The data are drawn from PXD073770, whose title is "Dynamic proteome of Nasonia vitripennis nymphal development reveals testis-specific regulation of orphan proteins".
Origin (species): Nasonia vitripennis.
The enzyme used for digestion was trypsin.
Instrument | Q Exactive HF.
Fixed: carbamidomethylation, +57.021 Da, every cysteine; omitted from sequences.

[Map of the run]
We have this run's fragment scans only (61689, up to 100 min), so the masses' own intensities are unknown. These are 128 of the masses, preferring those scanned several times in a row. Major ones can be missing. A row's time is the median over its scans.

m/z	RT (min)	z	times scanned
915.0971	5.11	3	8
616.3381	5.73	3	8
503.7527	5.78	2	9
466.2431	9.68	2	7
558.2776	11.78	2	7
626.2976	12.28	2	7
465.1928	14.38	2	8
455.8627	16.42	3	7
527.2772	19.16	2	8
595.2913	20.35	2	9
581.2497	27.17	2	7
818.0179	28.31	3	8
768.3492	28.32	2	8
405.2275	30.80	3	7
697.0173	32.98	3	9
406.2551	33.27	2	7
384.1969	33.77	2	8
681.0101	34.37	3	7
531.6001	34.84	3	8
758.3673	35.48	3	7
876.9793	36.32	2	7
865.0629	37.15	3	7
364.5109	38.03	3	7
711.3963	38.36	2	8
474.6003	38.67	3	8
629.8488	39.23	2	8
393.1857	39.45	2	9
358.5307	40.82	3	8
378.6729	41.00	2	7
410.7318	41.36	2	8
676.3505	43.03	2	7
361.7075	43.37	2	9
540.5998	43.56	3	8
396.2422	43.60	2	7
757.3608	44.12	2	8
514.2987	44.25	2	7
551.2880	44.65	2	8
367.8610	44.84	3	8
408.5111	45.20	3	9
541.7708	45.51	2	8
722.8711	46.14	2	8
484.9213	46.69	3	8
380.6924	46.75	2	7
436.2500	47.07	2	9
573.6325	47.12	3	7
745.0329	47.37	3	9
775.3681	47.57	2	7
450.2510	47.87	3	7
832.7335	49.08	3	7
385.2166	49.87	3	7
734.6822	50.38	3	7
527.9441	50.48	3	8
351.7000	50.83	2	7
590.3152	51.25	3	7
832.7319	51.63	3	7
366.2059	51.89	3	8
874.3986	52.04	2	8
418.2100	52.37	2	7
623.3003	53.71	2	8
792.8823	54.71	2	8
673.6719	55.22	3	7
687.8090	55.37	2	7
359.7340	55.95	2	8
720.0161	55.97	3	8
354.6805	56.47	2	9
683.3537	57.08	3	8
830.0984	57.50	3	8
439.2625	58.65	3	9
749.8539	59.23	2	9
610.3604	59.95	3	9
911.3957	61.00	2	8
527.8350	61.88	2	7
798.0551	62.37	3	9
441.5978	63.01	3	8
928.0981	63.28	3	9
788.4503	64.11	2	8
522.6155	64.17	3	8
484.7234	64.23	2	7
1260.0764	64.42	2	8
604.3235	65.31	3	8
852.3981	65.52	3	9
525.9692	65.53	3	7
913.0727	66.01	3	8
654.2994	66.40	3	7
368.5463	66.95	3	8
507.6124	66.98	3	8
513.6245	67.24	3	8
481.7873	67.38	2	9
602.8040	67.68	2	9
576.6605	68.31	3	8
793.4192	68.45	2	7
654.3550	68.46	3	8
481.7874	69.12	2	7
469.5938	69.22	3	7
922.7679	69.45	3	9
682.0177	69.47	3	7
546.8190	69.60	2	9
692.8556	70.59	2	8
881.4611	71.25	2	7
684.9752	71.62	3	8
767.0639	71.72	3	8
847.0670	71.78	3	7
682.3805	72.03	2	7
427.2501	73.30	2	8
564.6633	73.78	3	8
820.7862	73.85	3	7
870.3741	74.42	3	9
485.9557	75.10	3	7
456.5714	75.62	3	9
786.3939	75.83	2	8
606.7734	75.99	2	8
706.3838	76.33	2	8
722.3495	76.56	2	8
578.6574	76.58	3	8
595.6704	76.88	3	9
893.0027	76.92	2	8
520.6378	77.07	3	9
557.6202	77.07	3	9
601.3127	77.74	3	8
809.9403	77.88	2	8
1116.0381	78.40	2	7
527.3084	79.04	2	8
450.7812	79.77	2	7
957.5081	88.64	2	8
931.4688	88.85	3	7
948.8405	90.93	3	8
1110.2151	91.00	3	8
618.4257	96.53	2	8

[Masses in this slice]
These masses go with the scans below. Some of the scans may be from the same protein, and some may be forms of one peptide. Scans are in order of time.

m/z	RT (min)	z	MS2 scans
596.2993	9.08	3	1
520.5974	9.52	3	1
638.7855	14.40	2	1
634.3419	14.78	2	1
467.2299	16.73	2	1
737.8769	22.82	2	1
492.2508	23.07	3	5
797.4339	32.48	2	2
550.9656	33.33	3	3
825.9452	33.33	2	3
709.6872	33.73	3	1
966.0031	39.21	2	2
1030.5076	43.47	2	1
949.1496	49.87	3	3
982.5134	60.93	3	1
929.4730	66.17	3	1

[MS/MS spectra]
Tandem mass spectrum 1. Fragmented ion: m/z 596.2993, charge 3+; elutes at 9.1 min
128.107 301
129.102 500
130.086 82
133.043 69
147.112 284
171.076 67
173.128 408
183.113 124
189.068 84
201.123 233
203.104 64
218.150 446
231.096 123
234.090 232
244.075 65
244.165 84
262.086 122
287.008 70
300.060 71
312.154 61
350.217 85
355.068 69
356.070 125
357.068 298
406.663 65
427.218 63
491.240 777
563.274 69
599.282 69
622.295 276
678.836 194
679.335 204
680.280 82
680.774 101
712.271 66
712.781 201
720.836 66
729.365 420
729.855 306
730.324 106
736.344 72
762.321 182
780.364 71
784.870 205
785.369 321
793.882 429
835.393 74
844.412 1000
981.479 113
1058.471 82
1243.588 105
Peak labels:
- 147.112: y1+
- 218.150: y2+
- 599.282: y5+
- 1058.471: y9+
- 1243.588: y11+
- 622.295: y11++
- 678.836: y12++
- 729.365: y13++
- 793.882: y14++
- 844.412: y15++
- 563.274: y15+++
- 201.123: b2+
- 785.369: b14++
- 129.102: y1-H2O+
- 130.086: y1-NH3+
- 784.870: y14-H2O++
- 835.393: y15-H2O++
- 183.113: b2-H2O+
- 312.154: b3-H2O+
- 173.128: a2+
- 203.104: internal-TE-CO
- 231.096: internal-TE
- 679.335: y12++ isotope
Best match: VTETLGKSDKEHEDAK
Probability: 99%
Protein: Uncharacterized protein (A0A7M7Q3P4)

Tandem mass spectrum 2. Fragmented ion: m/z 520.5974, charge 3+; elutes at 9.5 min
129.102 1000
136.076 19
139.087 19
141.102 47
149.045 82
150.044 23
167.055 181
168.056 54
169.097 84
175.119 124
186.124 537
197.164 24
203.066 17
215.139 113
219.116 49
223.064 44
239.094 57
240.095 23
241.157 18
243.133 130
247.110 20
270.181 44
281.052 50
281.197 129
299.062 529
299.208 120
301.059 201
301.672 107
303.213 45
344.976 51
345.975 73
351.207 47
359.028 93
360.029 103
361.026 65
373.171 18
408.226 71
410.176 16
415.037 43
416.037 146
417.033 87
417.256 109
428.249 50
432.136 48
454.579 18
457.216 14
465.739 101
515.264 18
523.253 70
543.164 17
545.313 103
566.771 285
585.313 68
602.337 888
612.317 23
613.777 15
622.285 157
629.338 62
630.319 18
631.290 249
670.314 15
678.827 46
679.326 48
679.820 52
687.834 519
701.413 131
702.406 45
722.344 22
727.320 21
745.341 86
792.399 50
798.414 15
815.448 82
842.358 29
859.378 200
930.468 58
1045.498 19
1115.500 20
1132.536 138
Peak labels:
- 175.119: y1+
- 303.213: y2+
- 417.256: y3+
- 545.313: y4+
- 602.337: y5+
- 301.672: y5++
- 701.413: y6+
- 351.207: y6++
- 815.448: y7+
- 408.226: y7++
- 930.468: y8+
- 465.739: y8++
- 1045.498: y9+
- 523.253: y9++
- 1132.536: y10+
- 566.771: y10++
- 631.290: y11++
- 687.834: y12++
- 186.124: b2+
- 299.208: b3+
- 428.249: b4+
- 745.341: b7+
- 373.171: b7++
- 859.378: b8+
- 585.313: y5-NH3+
- 798.414: y7-NH3+
- 1115.500: y10-NH3+
- 622.285: y11-H2O++
- 678.827: y12-H2O++
- 679.326: y12-NH3++
- 169.097: b2-NH3+
- 281.197: b3-H2O+
- 141.102: b3-H2O++
- 727.320: b7-H2O+
- 842.358: b8-NH3+
- 203.066: internal-SD
- 215.139: internal-LE-CO
- 243.133: internal-LE
- 432.136: internal-SDDN
Best match: GKLESDDNVGQNKR
Probability: 99%
Protein: Uncharacterized protein (A0A7M7Q3P4)

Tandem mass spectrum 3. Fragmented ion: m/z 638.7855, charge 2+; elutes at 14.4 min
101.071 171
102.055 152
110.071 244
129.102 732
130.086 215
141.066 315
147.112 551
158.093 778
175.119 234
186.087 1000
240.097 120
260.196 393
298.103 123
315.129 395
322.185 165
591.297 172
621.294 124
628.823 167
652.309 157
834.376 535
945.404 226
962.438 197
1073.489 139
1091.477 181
Peak labels:
- 147.112: y1+
- 260.196: y2+
- 591.297: y5+
- 834.376: y7+
- 962.438: y8+
- 1091.477: y9+
- 186.087: b2+
- 315.129: b3+
- 129.102: y1-H2O+
- 130.086: y1-NH3+
- 945.404: y8-NH3+
- 298.103: b3-NH3+
- 158.093: a2+
- 101.071: imm. Q
- 102.055: imm. E
Best match: NAEQDQSEDIK
Probability: 99%
Protein: Uncharacterized protein (A0A7M7Q3P4)

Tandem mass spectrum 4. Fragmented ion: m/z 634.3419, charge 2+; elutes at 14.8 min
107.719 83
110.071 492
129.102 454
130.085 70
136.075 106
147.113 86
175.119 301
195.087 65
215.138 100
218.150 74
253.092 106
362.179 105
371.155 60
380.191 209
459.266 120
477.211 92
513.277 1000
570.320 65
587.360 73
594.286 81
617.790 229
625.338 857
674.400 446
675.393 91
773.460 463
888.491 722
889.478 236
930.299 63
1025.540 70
Peak labels:
- 175.119: y1+
- 459.266: y4+
- 587.360: y5+
- 773.460: y7+
- 888.491: y8+
- 1025.540: y9+
- 513.277: y9++
- 380.191: b3+
- 594.286: b5+
- 362.179: b3-H2O+
- 477.211: b4-H2O+
- 215.138: a2+
- 625.338: prec-H2O++
- 253.092: internal-HD
- 110.071: imm. H
Best match: EIHDVSKGNLR
Probability: 99%
Protein: Uncharacterized protein (A0A7M7Q3P4)

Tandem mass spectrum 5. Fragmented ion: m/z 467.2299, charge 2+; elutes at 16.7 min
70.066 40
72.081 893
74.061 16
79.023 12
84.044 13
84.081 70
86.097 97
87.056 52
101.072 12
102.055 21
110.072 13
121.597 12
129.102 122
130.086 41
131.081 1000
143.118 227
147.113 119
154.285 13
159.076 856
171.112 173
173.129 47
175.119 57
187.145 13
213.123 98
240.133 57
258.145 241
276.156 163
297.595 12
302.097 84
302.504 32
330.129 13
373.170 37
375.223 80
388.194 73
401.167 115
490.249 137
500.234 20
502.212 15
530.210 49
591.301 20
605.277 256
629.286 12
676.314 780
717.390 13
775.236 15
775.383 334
Peak labels:
- 147.113: y1+
- 276.156: y2+
- 375.223: y3+
- 490.249: y4+
- 605.277: y5+
- 676.314: y6+
- 775.383: y7+
- 388.194: y7++
- 159.076: b2+
- 258.145: b3+
- 129.102: y1-H2O+
- 130.086: y1-NH3+
- 240.133: b3-H2O+
- 131.081: a2+
- 143.118: internal-AV-CO
- 171.112: internal-AV
- 302.097: internal-ADD
- 330.129: internal-DDV
- 401.167: internal-VADD
- 72.081: imm. V
- 84.044: imm. E-H2O
- 84.081: imm. K-NH3
- 102.055: imm. E
Best match: SAVADDVEK
Probability: 99%
Protein: Uncharacterized protein (A0A7M7Q3P4)

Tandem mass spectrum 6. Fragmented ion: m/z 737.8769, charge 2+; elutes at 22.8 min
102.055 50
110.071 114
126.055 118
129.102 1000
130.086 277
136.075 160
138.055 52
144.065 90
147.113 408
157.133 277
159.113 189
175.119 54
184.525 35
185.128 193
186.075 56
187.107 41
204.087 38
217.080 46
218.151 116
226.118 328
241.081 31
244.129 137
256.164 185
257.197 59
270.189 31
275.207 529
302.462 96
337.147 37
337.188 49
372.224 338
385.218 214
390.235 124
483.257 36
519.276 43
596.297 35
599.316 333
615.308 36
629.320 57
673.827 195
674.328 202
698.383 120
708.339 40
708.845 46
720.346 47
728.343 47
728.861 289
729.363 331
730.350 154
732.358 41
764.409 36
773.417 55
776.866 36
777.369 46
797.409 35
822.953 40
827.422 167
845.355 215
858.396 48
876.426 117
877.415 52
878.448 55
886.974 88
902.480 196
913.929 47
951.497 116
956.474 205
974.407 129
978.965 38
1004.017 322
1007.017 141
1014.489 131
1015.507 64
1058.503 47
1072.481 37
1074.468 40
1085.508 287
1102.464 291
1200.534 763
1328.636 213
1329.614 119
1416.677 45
Peak labels:
- 147.113: y1+
- 275.207: y2+
- 390.235: y3+
- 519.276: y4+
- 777.369: y6+
- 876.426: y7+
- 270.189: b2+
- 385.218: b3+
- 599.316: b5+
- 698.383: b6+
- 827.422: b7+
- 956.474: b8+
- 1085.508: b9+
- 1200.534: b10+
- 1328.636: b11+
- 129.102: y1-H2O+
- 130.086: y1-NH3+
- 257.197: y2-H2O+
- 372.224: y3-H2O+
- 728.861: prec-H2O++
- 729.363: prec-NH3++
- 244.129: internal-DK
- 102.055: imm. E
Best match: RLDVDVEEEDKK
Probability: 90%
Protein: Uncharacterized protein (A0A7M7Q3P4)

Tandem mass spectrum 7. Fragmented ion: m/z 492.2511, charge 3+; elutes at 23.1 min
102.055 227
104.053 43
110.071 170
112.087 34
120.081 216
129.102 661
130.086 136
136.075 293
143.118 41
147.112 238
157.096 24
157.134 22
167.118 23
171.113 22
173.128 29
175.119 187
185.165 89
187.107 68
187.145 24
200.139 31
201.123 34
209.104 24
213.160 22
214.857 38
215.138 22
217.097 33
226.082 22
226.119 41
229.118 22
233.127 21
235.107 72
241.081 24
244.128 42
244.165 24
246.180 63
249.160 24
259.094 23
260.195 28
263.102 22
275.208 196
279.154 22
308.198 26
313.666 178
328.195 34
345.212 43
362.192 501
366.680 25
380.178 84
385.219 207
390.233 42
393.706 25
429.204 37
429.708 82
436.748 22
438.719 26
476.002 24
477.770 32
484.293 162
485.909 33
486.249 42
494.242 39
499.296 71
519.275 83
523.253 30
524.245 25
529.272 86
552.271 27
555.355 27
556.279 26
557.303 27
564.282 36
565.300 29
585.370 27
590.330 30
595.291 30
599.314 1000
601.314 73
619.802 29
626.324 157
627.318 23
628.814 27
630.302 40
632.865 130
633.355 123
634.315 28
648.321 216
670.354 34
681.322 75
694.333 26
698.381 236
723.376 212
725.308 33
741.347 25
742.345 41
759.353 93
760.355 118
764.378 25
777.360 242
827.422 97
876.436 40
The same neutral mass as scan 6, in a different charge state and at about the same time. Recurring here: that scan's b6+, b7+, y1+, y2+, y3+, y4+, y6+ and y7+.
Peak labels:
- 147.112: y1+
- 275.208: y2+
- 390.233: y3+
- 519.275: y4+
- 648.321: y5+
- 777.360: y6+
- 876.436: y7+
- 438.719: y7++
- 385.219: b3+
- 484.293: b4+
- 599.314: b5+
- 698.381: b6+
- 827.422: b7+
- 129.102: y1-H2O+
- 130.086: y1-NH3+
- 187.107: y3-NH3++
- 630.302: y5-H2O+
- 759.353: y6-H2O+
- 380.178: y6-H2O++
- 429.708: y7-H2O++
- 486.249: prec-H2O+++
- 102.055: imm. E
- 112.087: imm. R-NH3
Best match: RLDVDVEEEDKK
Probability: 99%
Protein: Uncharacterized protein (A0A7M7Q3P4)

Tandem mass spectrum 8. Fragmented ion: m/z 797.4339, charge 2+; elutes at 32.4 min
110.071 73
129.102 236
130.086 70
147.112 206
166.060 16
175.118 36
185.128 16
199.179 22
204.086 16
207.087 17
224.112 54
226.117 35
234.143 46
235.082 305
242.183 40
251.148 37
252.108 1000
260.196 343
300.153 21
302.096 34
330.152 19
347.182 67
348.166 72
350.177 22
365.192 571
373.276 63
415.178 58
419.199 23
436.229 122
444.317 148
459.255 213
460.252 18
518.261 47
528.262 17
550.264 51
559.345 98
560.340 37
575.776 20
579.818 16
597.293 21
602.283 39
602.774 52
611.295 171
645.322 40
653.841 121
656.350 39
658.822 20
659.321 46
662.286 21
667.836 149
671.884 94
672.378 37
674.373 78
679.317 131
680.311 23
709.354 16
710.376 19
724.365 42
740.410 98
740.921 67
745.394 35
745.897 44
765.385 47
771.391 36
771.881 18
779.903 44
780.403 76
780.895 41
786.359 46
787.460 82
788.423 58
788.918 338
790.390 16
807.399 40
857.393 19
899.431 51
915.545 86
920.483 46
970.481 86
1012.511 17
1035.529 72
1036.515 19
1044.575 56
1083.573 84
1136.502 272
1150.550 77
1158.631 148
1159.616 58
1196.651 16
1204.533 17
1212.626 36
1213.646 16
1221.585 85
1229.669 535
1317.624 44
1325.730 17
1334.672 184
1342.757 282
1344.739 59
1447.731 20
Peak labels:
- 147.112: y1+
- 260.196: y2+
- 373.276: y3+
- 444.317: y4+
- 559.345: y5+
- 674.373: y6+
- 787.460: y7+
- 915.545: y8+
- 1044.575: y9+
- 1158.631: y10+
- 579.818: y10++
- 1229.669: y11+
- 1342.757: y12+
- 671.884: y12++
- 740.410: y13++
- 252.108: b2+
- 365.192: b3+
- 436.229: b4+
- 550.264: b5+
- 679.317: b6+
- 807.399: b7+
- 920.483: b8+
- 1035.529: b9+
- 518.261: b9++
- 1150.550: b10+
- 575.776: b10++
- 1221.585: b11+
- 611.295: b11++
- 1334.672: b12+
- 667.836: b12++
- 1447.731: b13+
- 129.102: y1-H2O+
- 130.086: y1-NH3+
- 242.183: y2-H2O+
- 656.350: y6-H2O+
- 1212.626: y11-NH3+
- 1325.730: y12-NH3+
- 235.082: b2-NH3+
- 347.182: b3-H2O+
- 348.166: b3-NH3+
- 419.199: b4-NH3+
- 662.286: b6-NH3+
- 790.390: b7-NH3+
- 602.283: b11-H2O++
- 602.774: b11-NH3++
- 1317.624: b12-NH3+
- 658.822: b12-H2O++
- 659.321: b12-NH3++
- 224.112: a2+
- 788.423: prec-H2O++
- 788.918: prec-NH3++
- 185.128: internal-IA
- 251.148: internal-HI
- 300.153: internal-DAI
- 302.096: internal-DDA
- 110.071: imm. H
Best match: NHIANEKIDDAIIK
Probability: 99%
Protein: Uncharacterized protein (A0A7M7Q3P4)

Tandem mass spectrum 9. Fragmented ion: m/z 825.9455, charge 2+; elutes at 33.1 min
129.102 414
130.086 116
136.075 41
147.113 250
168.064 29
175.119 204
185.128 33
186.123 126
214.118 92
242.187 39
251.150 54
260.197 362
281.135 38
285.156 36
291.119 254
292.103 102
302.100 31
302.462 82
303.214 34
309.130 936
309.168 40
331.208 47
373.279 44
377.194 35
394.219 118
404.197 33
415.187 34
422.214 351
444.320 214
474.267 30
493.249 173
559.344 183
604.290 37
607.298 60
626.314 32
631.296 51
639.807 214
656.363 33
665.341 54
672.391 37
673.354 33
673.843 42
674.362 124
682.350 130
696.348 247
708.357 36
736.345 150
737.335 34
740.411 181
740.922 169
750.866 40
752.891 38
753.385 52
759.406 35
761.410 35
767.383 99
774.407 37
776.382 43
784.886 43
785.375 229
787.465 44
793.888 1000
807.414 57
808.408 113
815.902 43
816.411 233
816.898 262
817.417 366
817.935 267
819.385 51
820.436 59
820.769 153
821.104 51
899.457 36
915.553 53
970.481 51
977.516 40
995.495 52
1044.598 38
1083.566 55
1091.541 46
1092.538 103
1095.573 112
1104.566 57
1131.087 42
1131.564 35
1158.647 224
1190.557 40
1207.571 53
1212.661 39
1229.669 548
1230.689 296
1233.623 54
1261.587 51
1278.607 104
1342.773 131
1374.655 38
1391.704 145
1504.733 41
Compared with scan 8, the neutral mass is about 57.02 Da heavier. Recurring here: that scan's y6+, y7+, y8+, y9+, y10+, y11+, y12+ and y13++. Shifted by that mass: scan 8's b2+ to 309.130 (b3+ here), b3+ to 422.214 (b4+ here), b4+ to 493.249 (b5+ here), b5+ to 607.298 (b6+ here), b6+ to 736.345 (b7+ here).
Peak labels:
- 147.113: y1+
- 260.197: y2+
- 373.279: y3+
- 444.320: y4+
- 559.344: y5+
- 674.362: y6+
- 787.465: y7+
- 915.553: y8+
- 1044.598: y9+
- 1158.647: y10+
- 1229.669: y11+
- 1342.773: y12+
- 740.411: y13++
- 309.130: b3+
- 422.214: b4+
- 493.249: b5+
- 607.298: b6+
- 736.345: b7+
- 977.516: b9+
- 1092.538: b10+
- 1207.571: b11+
- 604.290: b11++
- 1278.607: b12+
- 639.807: b12++
- 1391.704: b13+
- 696.348: b13++
- 752.891: b14++
- 129.102: y1-H2O+
- 130.086: y1-NH3+
- 242.187: y2-H2O+
- 656.363: y6-H2O+
- 1212.661: y11-NH3+
- 291.119: b3-H2O+
- 292.103: b3-NH3+
- 404.197: b4-H2O+
- 1190.557: b11-NH3+
- 1261.587: b12-NH3+
- 631.296: b12-NH3++
- 1374.655: b13-NH3+
- 281.135: a3+
- 394.219: a4+
- 817.417: prec-NH3++
- 185.128: internal-IA
- 251.150: internal-HI
- 302.100: internal-DDA
Best match: GNHIANEKIDDAIIK
Probability: 99%
Protein: Uncharacterized protein (A0A7M7Q3P4)

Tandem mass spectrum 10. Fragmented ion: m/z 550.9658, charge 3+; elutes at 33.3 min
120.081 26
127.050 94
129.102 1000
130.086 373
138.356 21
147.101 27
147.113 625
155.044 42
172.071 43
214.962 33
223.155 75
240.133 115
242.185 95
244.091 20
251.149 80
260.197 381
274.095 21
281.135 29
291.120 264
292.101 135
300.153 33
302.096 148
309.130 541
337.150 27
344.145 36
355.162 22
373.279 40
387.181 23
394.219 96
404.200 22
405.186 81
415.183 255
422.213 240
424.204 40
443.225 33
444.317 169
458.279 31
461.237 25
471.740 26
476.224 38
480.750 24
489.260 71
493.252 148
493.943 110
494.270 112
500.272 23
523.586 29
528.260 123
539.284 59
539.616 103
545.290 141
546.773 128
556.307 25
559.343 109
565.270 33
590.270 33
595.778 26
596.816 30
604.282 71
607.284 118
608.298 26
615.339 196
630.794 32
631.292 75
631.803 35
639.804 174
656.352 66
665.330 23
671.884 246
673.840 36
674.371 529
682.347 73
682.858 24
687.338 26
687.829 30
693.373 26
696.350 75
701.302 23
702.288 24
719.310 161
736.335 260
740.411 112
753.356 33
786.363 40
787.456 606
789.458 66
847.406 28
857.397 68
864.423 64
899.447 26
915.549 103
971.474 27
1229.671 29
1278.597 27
The same neutral mass as scan 9, at another charge and at about the same time. The peaks in common include that scan's y3+, y4+, y5+, y6+, y7+, y8+, y11+ and y13++.
Peak labels:
- 147.113: y1+
- 260.197: y2+
- 373.279: y3+
- 444.317: y4+
- 559.343: y5+
- 674.371: y6+
- 787.456: y7+
- 915.549: y8+
- 458.279: y8++
- 1229.671: y11+
- 615.339: y11++
- 671.884: y12++
- 740.411: y13++
- 493.943: y13+++
- 172.071: b2+
- 309.130: b3+
- 422.213: b4+
- 493.252: b5+
- 736.335: b7+
- 864.423: b8+
- 489.260: b9++
- 546.773: b10++
- 604.282: b11++
- 1278.597: b12+
- 639.804: b12++
- 696.350: b13++
- 129.102: y1-H2O+
- 130.086: y1-NH3+
- 242.185: y2-H2O+
- 656.352: y6-H2O+
- 155.044: b2-NH3+
- 291.120: b3-H2O+
- 292.101: b3-NH3+
- 404.200: b4-H2O+
- 405.186: b4-NH3+
- 476.224: b5-NH3+
- 590.270: b6-NH3+
- 719.310: b7-NH3+
- 847.406: b8-NH3+
- 424.204: b8-NH3++
- 480.750: b9-NH3++
- 595.778: b11-NH3++
- 630.794: b12-H2O++
- 631.292: b12-NH3++
- 687.338: b13-H2O++
- 687.829: b13-NH3++
- 281.135: a3+
- 394.219: a4+
- 545.290: prec-NH3+++
- 223.155: internal-HI-CO
- 244.091: internal-NE
- 251.149: internal-HI
- 300.153: internal-DAI
- 302.096: internal-DDA
- 344.145: internal-IDD
- 415.183: internal-IDDA
- 443.225: internal-ANEK
Best match: GNHIANEKIDDAIIK
Probability: 99%
Protein: Uncharacterized protein (A0A7M7Q3P4)

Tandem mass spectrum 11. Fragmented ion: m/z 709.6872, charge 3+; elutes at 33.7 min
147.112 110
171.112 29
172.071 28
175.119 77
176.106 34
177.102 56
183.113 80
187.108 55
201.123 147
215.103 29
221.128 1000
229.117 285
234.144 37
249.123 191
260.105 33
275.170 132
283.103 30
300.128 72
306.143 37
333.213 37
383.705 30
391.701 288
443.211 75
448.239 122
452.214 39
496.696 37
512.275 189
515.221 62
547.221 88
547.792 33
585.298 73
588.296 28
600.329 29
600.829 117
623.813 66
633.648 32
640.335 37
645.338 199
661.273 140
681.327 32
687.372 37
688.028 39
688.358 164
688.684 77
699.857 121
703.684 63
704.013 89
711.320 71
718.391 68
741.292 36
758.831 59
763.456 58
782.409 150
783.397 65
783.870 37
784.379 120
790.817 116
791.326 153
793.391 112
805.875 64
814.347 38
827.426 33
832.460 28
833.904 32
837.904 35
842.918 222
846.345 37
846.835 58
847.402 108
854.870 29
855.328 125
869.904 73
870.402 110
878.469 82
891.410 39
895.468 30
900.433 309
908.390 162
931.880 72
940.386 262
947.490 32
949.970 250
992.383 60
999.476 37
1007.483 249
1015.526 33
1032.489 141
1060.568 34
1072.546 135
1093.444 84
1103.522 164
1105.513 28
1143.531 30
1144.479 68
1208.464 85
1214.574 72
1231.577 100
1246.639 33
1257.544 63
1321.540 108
Peak labels:
- 147.112: y1+
- 234.144: y2+
- 333.213: y3+
- 448.239: y4+
- 585.298: y5+
- 827.426: y7+
- 793.391: y13++
- 842.918: y14++
- 900.433: y15++
- 949.970: y16++
- 633.648: y16+++
- 1007.483: y17++
- 229.117: b2+
- 443.211: b4+
- 784.379: y13-H2O++
- 201.123: a2+
- 703.684: prec-H2O+++
- 704.013: prec-NH3+++
Best match: LDVDVEEEDKKEIHDVSK
Probability: 99%
Protein: Uncharacterized protein (A0A7M7Q3P4)
Probable co-eluting peptide: TFGNQCVLDTHNCEM[Oxidation]GTK/3 at m/z 709.97, with b2+ 249.123, b3+ 306.143, y4+ 452.214, y6+ 741.292, y7+ 855.328, y8+ 992.383, y9+ 1093.444, y10+ 1208.464, y11+ 1321.540

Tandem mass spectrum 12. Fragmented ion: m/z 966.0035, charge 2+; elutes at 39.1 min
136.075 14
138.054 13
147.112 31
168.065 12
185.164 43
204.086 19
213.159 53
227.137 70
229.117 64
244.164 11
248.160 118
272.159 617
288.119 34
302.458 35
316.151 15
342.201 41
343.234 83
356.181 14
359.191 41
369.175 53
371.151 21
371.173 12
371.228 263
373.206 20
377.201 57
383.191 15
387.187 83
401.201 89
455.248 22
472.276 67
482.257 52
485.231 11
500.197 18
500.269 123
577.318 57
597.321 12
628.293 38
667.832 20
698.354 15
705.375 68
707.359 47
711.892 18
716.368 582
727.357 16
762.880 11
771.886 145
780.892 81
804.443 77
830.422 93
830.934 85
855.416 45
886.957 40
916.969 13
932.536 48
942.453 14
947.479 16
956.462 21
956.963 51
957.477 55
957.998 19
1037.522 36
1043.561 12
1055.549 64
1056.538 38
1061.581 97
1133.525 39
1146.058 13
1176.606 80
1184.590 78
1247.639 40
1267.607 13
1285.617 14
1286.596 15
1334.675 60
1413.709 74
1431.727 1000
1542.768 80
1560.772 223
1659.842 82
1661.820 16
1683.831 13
Peak labels:
- 147.112: y1+
- 248.160: y2+
- 377.201: y3+
- 577.318: y5+
- 705.375: y6+
- 804.443: y7+
- 932.536: y8+
- 1061.581: y9+
- 1176.606: y10+
- 1247.639: y11+
- 1334.675: y12+
- 1431.727: y13+
- 716.368: y13++
- 1560.772: y14+
- 780.892: y14++
- 1659.842: y15+
- 830.422: y15++
- 886.957: y16++
- 272.159: b3+
- 371.228: b4+
- 500.269: b5+
- 597.321: b6+
- 1683.831: b16+
- 359.191: y3-H2O+
- 472.276: y4-H2O+
- 1043.561: y9-H2O+
- 1413.709: y13-H2O+
- 707.359: y13-H2O++
- 1542.768: y14-H2O+
- 771.886: y14-H2O++
- 482.257: b5-H2O+
- 244.164: a3+
- 343.234: a4+
- 957.477: prec-NH3++
- 185.164: internal-IV-CO
- 213.159: internal-IV
- 229.117: internal-VE
- 342.201: internal-IVE
- 500.197: internal-PSADE
- 628.293: internal-PSADEK
Best match: SAIVEPSADEKVQSIETK
Probability: 99%
Protein: Uncharacterized protein (A0A7M7Q3P4)

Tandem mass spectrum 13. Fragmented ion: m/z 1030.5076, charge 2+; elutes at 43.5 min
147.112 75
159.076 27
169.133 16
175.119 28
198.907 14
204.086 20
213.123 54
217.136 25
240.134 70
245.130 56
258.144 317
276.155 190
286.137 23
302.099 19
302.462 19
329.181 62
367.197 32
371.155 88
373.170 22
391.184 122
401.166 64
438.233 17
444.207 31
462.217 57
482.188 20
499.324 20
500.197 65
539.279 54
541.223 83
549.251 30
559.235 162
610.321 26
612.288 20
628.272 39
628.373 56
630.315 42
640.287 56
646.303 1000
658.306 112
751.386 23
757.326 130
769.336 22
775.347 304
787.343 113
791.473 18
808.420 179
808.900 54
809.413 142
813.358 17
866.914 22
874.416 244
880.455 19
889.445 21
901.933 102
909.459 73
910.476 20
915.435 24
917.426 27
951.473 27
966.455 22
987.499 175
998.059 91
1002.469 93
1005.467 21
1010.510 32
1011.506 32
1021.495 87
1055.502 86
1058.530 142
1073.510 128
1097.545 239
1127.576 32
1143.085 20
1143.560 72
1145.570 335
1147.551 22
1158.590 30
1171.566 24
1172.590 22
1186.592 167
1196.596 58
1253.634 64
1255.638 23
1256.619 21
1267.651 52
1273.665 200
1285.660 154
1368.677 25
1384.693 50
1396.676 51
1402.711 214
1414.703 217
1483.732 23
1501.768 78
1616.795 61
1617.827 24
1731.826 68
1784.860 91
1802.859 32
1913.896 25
Relative to scan 5, the neutral mass is about 1126.56 Da heavier. The peaks in common include scan 5's b2+, b3+, y1+ and y2+. Moved by the same mass, divided by the ion's charge: scan 5's y3+ to 1501.768 (y14+ here), y4+ to 1616.795 (y15+ here), y5+ to 1731.826 (y16+ here), y6+ to 1802.859 (y17+ here), y7++ to 951.473 (y18++ here).
Peak labels:
- 147.112: y1+
- 276.155: y2+
- 391.184: y3+
- 462.217: y4+
- 549.251: y5+
- 646.303: y6+
- 775.347: y7+
- 874.416: y8+
- 987.499: y9+
- 1058.530: y10+
- 1145.570: y11+
- 1273.665: y12+
- 1402.711: y13+
- 1501.768: y14+
- 751.386: y14++
- 1616.795: y15+
- 808.900: y15++
- 1731.826: y16+
- 1802.859: y17+
- 901.933: y17++
- 951.473: y18++
- 159.076: b2+
- 258.144: b3+
- 329.181: b4+
- 444.207: b5+
- 559.235: b6+
- 658.306: b7+
- 787.343: b8+
- 915.435: b9+
- 1002.469: b10+
- 1073.510: b11+
- 1186.592: b12+
- 1285.660: b13+
- 1414.703: b14+
- 1784.860: b18+
- 1913.896: b19+
- 373.170: y3-H2O+
- 757.326: y7-H2O+
- 1255.638: y12-H2O+
- 1256.619: y12-NH3+
- 1384.693: y13-H2O+
- 240.134: b3-H2O+
- 541.223: b6-H2O+
- 640.287: b7-H2O+
- 769.336: b8-H2O+
- 1055.502: b11-H2O+
- 1267.651: b13-H2O+
- 1396.676: b14-H2O+
- 1158.590: a12+
- 1021.495: prec-H2O++
- 286.137: internal-VAD
- 302.099: internal-ADD
- 371.155: internal-PSAD
- 401.166: internal-VADD
- 500.197: internal-PSADE
Best match: SAVADDVEKSAIVEPSADEK
Probability: 99%
Protein: Uncharacterized protein (A0A7M7Q3P4)

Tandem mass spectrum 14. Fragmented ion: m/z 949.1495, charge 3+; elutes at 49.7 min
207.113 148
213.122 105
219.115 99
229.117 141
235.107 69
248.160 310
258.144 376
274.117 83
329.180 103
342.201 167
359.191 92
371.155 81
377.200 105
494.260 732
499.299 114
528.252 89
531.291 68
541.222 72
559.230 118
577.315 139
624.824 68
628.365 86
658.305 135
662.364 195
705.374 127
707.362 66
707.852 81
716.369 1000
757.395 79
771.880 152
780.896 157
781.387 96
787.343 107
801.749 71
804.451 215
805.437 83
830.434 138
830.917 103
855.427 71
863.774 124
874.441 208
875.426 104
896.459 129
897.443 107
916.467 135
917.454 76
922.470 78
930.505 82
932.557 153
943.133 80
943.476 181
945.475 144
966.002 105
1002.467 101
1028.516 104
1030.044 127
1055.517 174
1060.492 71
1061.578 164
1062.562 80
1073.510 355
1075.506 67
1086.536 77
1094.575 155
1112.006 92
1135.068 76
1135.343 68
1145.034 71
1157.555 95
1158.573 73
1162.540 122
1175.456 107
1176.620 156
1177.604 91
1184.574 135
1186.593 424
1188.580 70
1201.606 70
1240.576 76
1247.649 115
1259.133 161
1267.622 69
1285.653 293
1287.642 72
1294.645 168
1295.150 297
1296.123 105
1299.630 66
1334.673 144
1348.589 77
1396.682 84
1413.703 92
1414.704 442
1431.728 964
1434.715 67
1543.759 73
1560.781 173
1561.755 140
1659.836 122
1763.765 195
Against scan 13, this peptide measures about 785.43 Da heavier. Shared peaks include scan 13's b6+, b7+, b8+, b10+, b11+, b12+, b13+ and b14+. Shifted by that mass: that scan's y1+ to 932.557 (y8+ here), y2+ to 1061.578 (y9+ here), y3+ to 1176.620 (y10+ here), y4+ to 1247.649 (y11+ here), y5+ to 1334.673 (y12+ here).
Peak labels:
- 248.160: y2+
- 377.200: y3+
- 577.315: y5+
- 705.374: y6+
- 804.451: y7+
- 932.557: y8+
- 1061.578: y9+
- 531.291: y9++
- 1176.620: y10+
- 1247.649: y11+
- 1334.673: y12+
- 1431.728: y13+
- 716.369: y13++
- 1560.781: y14+
- 780.896: y14++
- 1659.836: y15+
- 830.434: y15++
- 922.470: y17++
- 966.002: y18++
- 1030.044: y19++
- 1094.575: y20++
- 1201.606: y22++
- 1259.133: y23++
- 1294.645: y24++
- 896.459: y25+++
- 258.144: b3+
- 329.180: b4+
- 559.230: b6+
- 658.305: b7+
- 787.343: b8+
- 1002.467: b10+
- 1073.510: b11+
- 1186.593: b12+
- 1285.653: b13+
- 1414.704: b14+
- 707.852: b14++
- 1135.068: b22++
- 1299.630: b25++
- 359.191: y3-H2O+
- 1413.703: y13-H2O+
- 707.362: y13-H2O++
- 1543.759: y14-NH3+
- 771.880: y14-H2O++
- 541.222: b6-H2O+
- 897.443: b9-H2O+
- 1055.517: b11-H2O+
- 528.252: b11-H2O++
- 1396.682: b14-H2O+
- 943.133: prec-H2O+++
- 943.476: prec-NH3+++
- 229.117: internal-VE
- 342.201: internal-IVE
- 371.155: internal-PSAD
- 1295.150: y24++ isotope
Best match: SAVADDVEKSAIVEPSADEKVQSIETK
Probability: 99%
Protein: Uncharacterized protein (A0A7M7Q3P4)

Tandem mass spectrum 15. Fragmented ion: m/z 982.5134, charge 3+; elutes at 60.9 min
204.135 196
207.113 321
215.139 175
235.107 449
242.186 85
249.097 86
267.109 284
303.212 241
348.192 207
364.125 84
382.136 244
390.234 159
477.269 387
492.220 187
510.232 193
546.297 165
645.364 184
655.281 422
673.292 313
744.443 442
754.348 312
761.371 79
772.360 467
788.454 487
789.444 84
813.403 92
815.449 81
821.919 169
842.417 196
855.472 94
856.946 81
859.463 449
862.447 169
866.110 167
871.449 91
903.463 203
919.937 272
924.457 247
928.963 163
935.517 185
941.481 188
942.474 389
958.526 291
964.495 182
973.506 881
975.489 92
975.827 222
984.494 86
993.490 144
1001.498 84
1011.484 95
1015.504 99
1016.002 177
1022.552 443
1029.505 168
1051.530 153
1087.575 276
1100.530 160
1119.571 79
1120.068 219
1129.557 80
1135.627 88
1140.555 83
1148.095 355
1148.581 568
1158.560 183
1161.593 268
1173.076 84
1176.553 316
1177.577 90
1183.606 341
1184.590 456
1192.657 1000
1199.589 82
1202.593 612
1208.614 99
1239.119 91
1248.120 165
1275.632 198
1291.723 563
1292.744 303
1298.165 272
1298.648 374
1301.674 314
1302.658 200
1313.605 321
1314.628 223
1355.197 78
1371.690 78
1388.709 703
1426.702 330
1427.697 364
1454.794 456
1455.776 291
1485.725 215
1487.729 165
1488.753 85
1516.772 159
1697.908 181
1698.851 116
Peak labels:
- 303.212: y2+
- 546.297: y4+
- 645.364: y5+
- 744.443: y6+
- 859.463: y7+
- 958.526: y8+
- 1087.575: y9+
- 1202.593: y10+
- 1301.674: y11+
- 1388.709: y12+
- 1516.772: y13+
- 815.449: y14++
- 1051.530: y18++
- 1120.068: y19++
- 1148.581: y20++
- 1248.120: y22++
- 1298.648: y23++
- 1355.197: y24++
- 235.107: b2+
- 348.192: b3+
- 842.417: b8+
- 941.481: b9+
- 1427.697: b13+
- 821.919: b15++
- 871.449: b16++
- 928.963: b17++
- 993.490: b18++
- 1100.530: b20++
- 1199.589: b22++
- 1184.590: y10-H2O+
- 1371.690: y12-NH3+
- 1239.119: y22-H2O++
- 924.457: b9-NH3+
- 813.403: b15-NH3++
- 862.447: b16-H2O++
- 919.937: b17-H2O++
- 207.113: a2+
- 975.827: prec-H2O+++
Best match: SFLTQAGHVN[Deamidated]EELKSVDEVDVVNEKR at M+2
Probability: 60%
Next best: SFLTQAGHVNEELKSVDEVDVVNEKR at M+3 15%; SFLTQ[Deamidated]AGHVNEELKSVDEVDVVNEKR at M+2 10%
The 1 Da shift has two readings: isotope or deamidation.
Protein: Uncharacterized protein (A0A7M7Q3P4)

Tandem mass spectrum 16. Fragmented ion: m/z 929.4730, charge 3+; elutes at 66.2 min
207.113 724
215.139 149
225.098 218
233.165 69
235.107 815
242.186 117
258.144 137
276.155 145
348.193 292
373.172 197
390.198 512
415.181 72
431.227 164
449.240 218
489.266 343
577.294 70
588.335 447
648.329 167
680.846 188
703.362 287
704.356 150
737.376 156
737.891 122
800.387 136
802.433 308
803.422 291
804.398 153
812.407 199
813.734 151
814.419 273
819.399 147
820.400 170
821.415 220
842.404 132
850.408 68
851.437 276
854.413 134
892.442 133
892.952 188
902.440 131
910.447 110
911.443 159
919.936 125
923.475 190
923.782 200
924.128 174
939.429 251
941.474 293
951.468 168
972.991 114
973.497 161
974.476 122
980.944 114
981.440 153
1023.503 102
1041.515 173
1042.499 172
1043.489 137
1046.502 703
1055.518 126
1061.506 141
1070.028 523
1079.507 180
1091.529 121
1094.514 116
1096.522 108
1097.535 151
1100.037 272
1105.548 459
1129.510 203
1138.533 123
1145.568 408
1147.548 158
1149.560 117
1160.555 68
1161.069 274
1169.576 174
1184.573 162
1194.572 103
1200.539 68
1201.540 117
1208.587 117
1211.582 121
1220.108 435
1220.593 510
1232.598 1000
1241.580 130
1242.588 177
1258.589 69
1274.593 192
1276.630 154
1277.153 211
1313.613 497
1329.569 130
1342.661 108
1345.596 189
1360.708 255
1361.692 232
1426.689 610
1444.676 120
Peak labels:
- 276.155: y2+
- 390.198: y3+
- 489.266: y4+
- 588.335: y5+
- 703.362: y6+
- 802.433: y7+
- 1046.502: y9+
- 1145.568: y10+
- 1232.598: y11+
- 1360.708: y12+
- 680.846: y12++
- 923.475: y16++
- 972.991: y17++
- 1041.515: y18++
- 1070.028: y19++
- 1105.548: y20++
- 1169.576: y21++
- 1220.108: y22++
- 813.734: y22+++
- 1276.630: y23++
- 851.437: y23+++
- 235.107: b2+
- 348.193: b3+
- 449.240: b4+
- 577.294: b5+
- 648.329: b6+
- 842.404: b8+
- 941.474: b9+
- 1055.518: b10+
- 1184.573: b11+
- 1313.613: b12+
- 1426.689: b13+
- 821.415: b15++
- 1042.499: b19++
- 1100.037: b20++
- 1149.560: b21++
- 258.144: y2-H2O+
- 373.172: y3-NH3+
- 1342.661: y12-H2O+
- 1061.506: y19-NH3++
- 1160.555: y21-H2O++
- 1161.069: y21-NH3++
- 1211.582: y22-NH3++
- 431.227: b4-H2O+
- 812.407: b15-H2O++
- 919.936: b17-NH3++
- 1091.529: b20-NH3++
- 207.113: a2+
- 814.419: a8+
- 923.782: prec-NH3+++
- 215.139: internal-LT
- 242.186: internal-LK
- 973.497: y17++ isotope
Best match: SFLTQAGHVNEELKSVDEVDVVNEK
Probability: 90%
Protein: Uncharacterized protein (A0A7M7Q3P4)

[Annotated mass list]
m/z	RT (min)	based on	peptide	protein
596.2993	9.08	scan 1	VTETLGKSDKEHEDAK	Uncharacterized protein (A0A7M7Q3P4)
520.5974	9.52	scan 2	GKLESDDNVGQNKR	Uncharacterized protein (A0A7M7Q3P4)
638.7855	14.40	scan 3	NAEQDQSEDIK	Uncharacterized protein (A0A7M7Q3P4)
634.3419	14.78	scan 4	EIHDVSKGNLR	Uncharacterized protein (A0A7M7Q3P4)
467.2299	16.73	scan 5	SAVADDVEK	Uncharacterized protein (A0A7M7Q3P4)
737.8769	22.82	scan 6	RLDVDVEEEDKK	Uncharacterized protein (A0A7M7Q3P4)
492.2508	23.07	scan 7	RLDVDVEEEDKK	Uncharacterized protein (A0A7M7Q3P4)
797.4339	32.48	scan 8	NHIANEKIDDAIIK	Uncharacterized protein (A0A7M7Q3P4)
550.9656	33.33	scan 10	GNHIANEKIDDAIIK	Uncharacterized protein (A0A7M7Q3P4)
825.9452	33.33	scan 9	GNHIANEKIDDAIIK	Uncharacterized protein (A0A7M7Q3P4)
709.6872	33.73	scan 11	LDVDVEEEDKKEIHDVSK	Uncharacterized protein (A0A7M7Q3P4)
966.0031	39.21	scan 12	SAIVEPSADEKVQSIETK	Uncharacterized protein (A0A7M7Q3P4)
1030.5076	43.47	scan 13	SAVADDVEKSAIVEPSADEK	Uncharacterized protein (A0A7M7Q3P4)
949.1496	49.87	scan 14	SAVADDVEKSAIVEPSADEKVQSIETK	Uncharacterized protein (A0A7M7Q3P4)
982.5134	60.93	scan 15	SFLTQAGHVN[Deamidated]EELKSVDEVDVVNEKR at M+2 (uncertain)	Uncharacterized protein (A0A7M7Q3P4)
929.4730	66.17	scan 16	SFLTQAGHVNEELKSVDEVDVVNEK	Uncharacterized protein (A0A7M7Q3P4)

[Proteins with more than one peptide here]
- Scans 1, 2, 3, 4, 5, 6, 7, 8, 9, 10, 11, 12, 13, 14, 15 and 16: 14 peptides of Uncharacterized protein (A0A7M7Q3P4). These scans cover residues 66-91, 95-110, 152-166, 172-185 and 193-253 of its 2013 residues.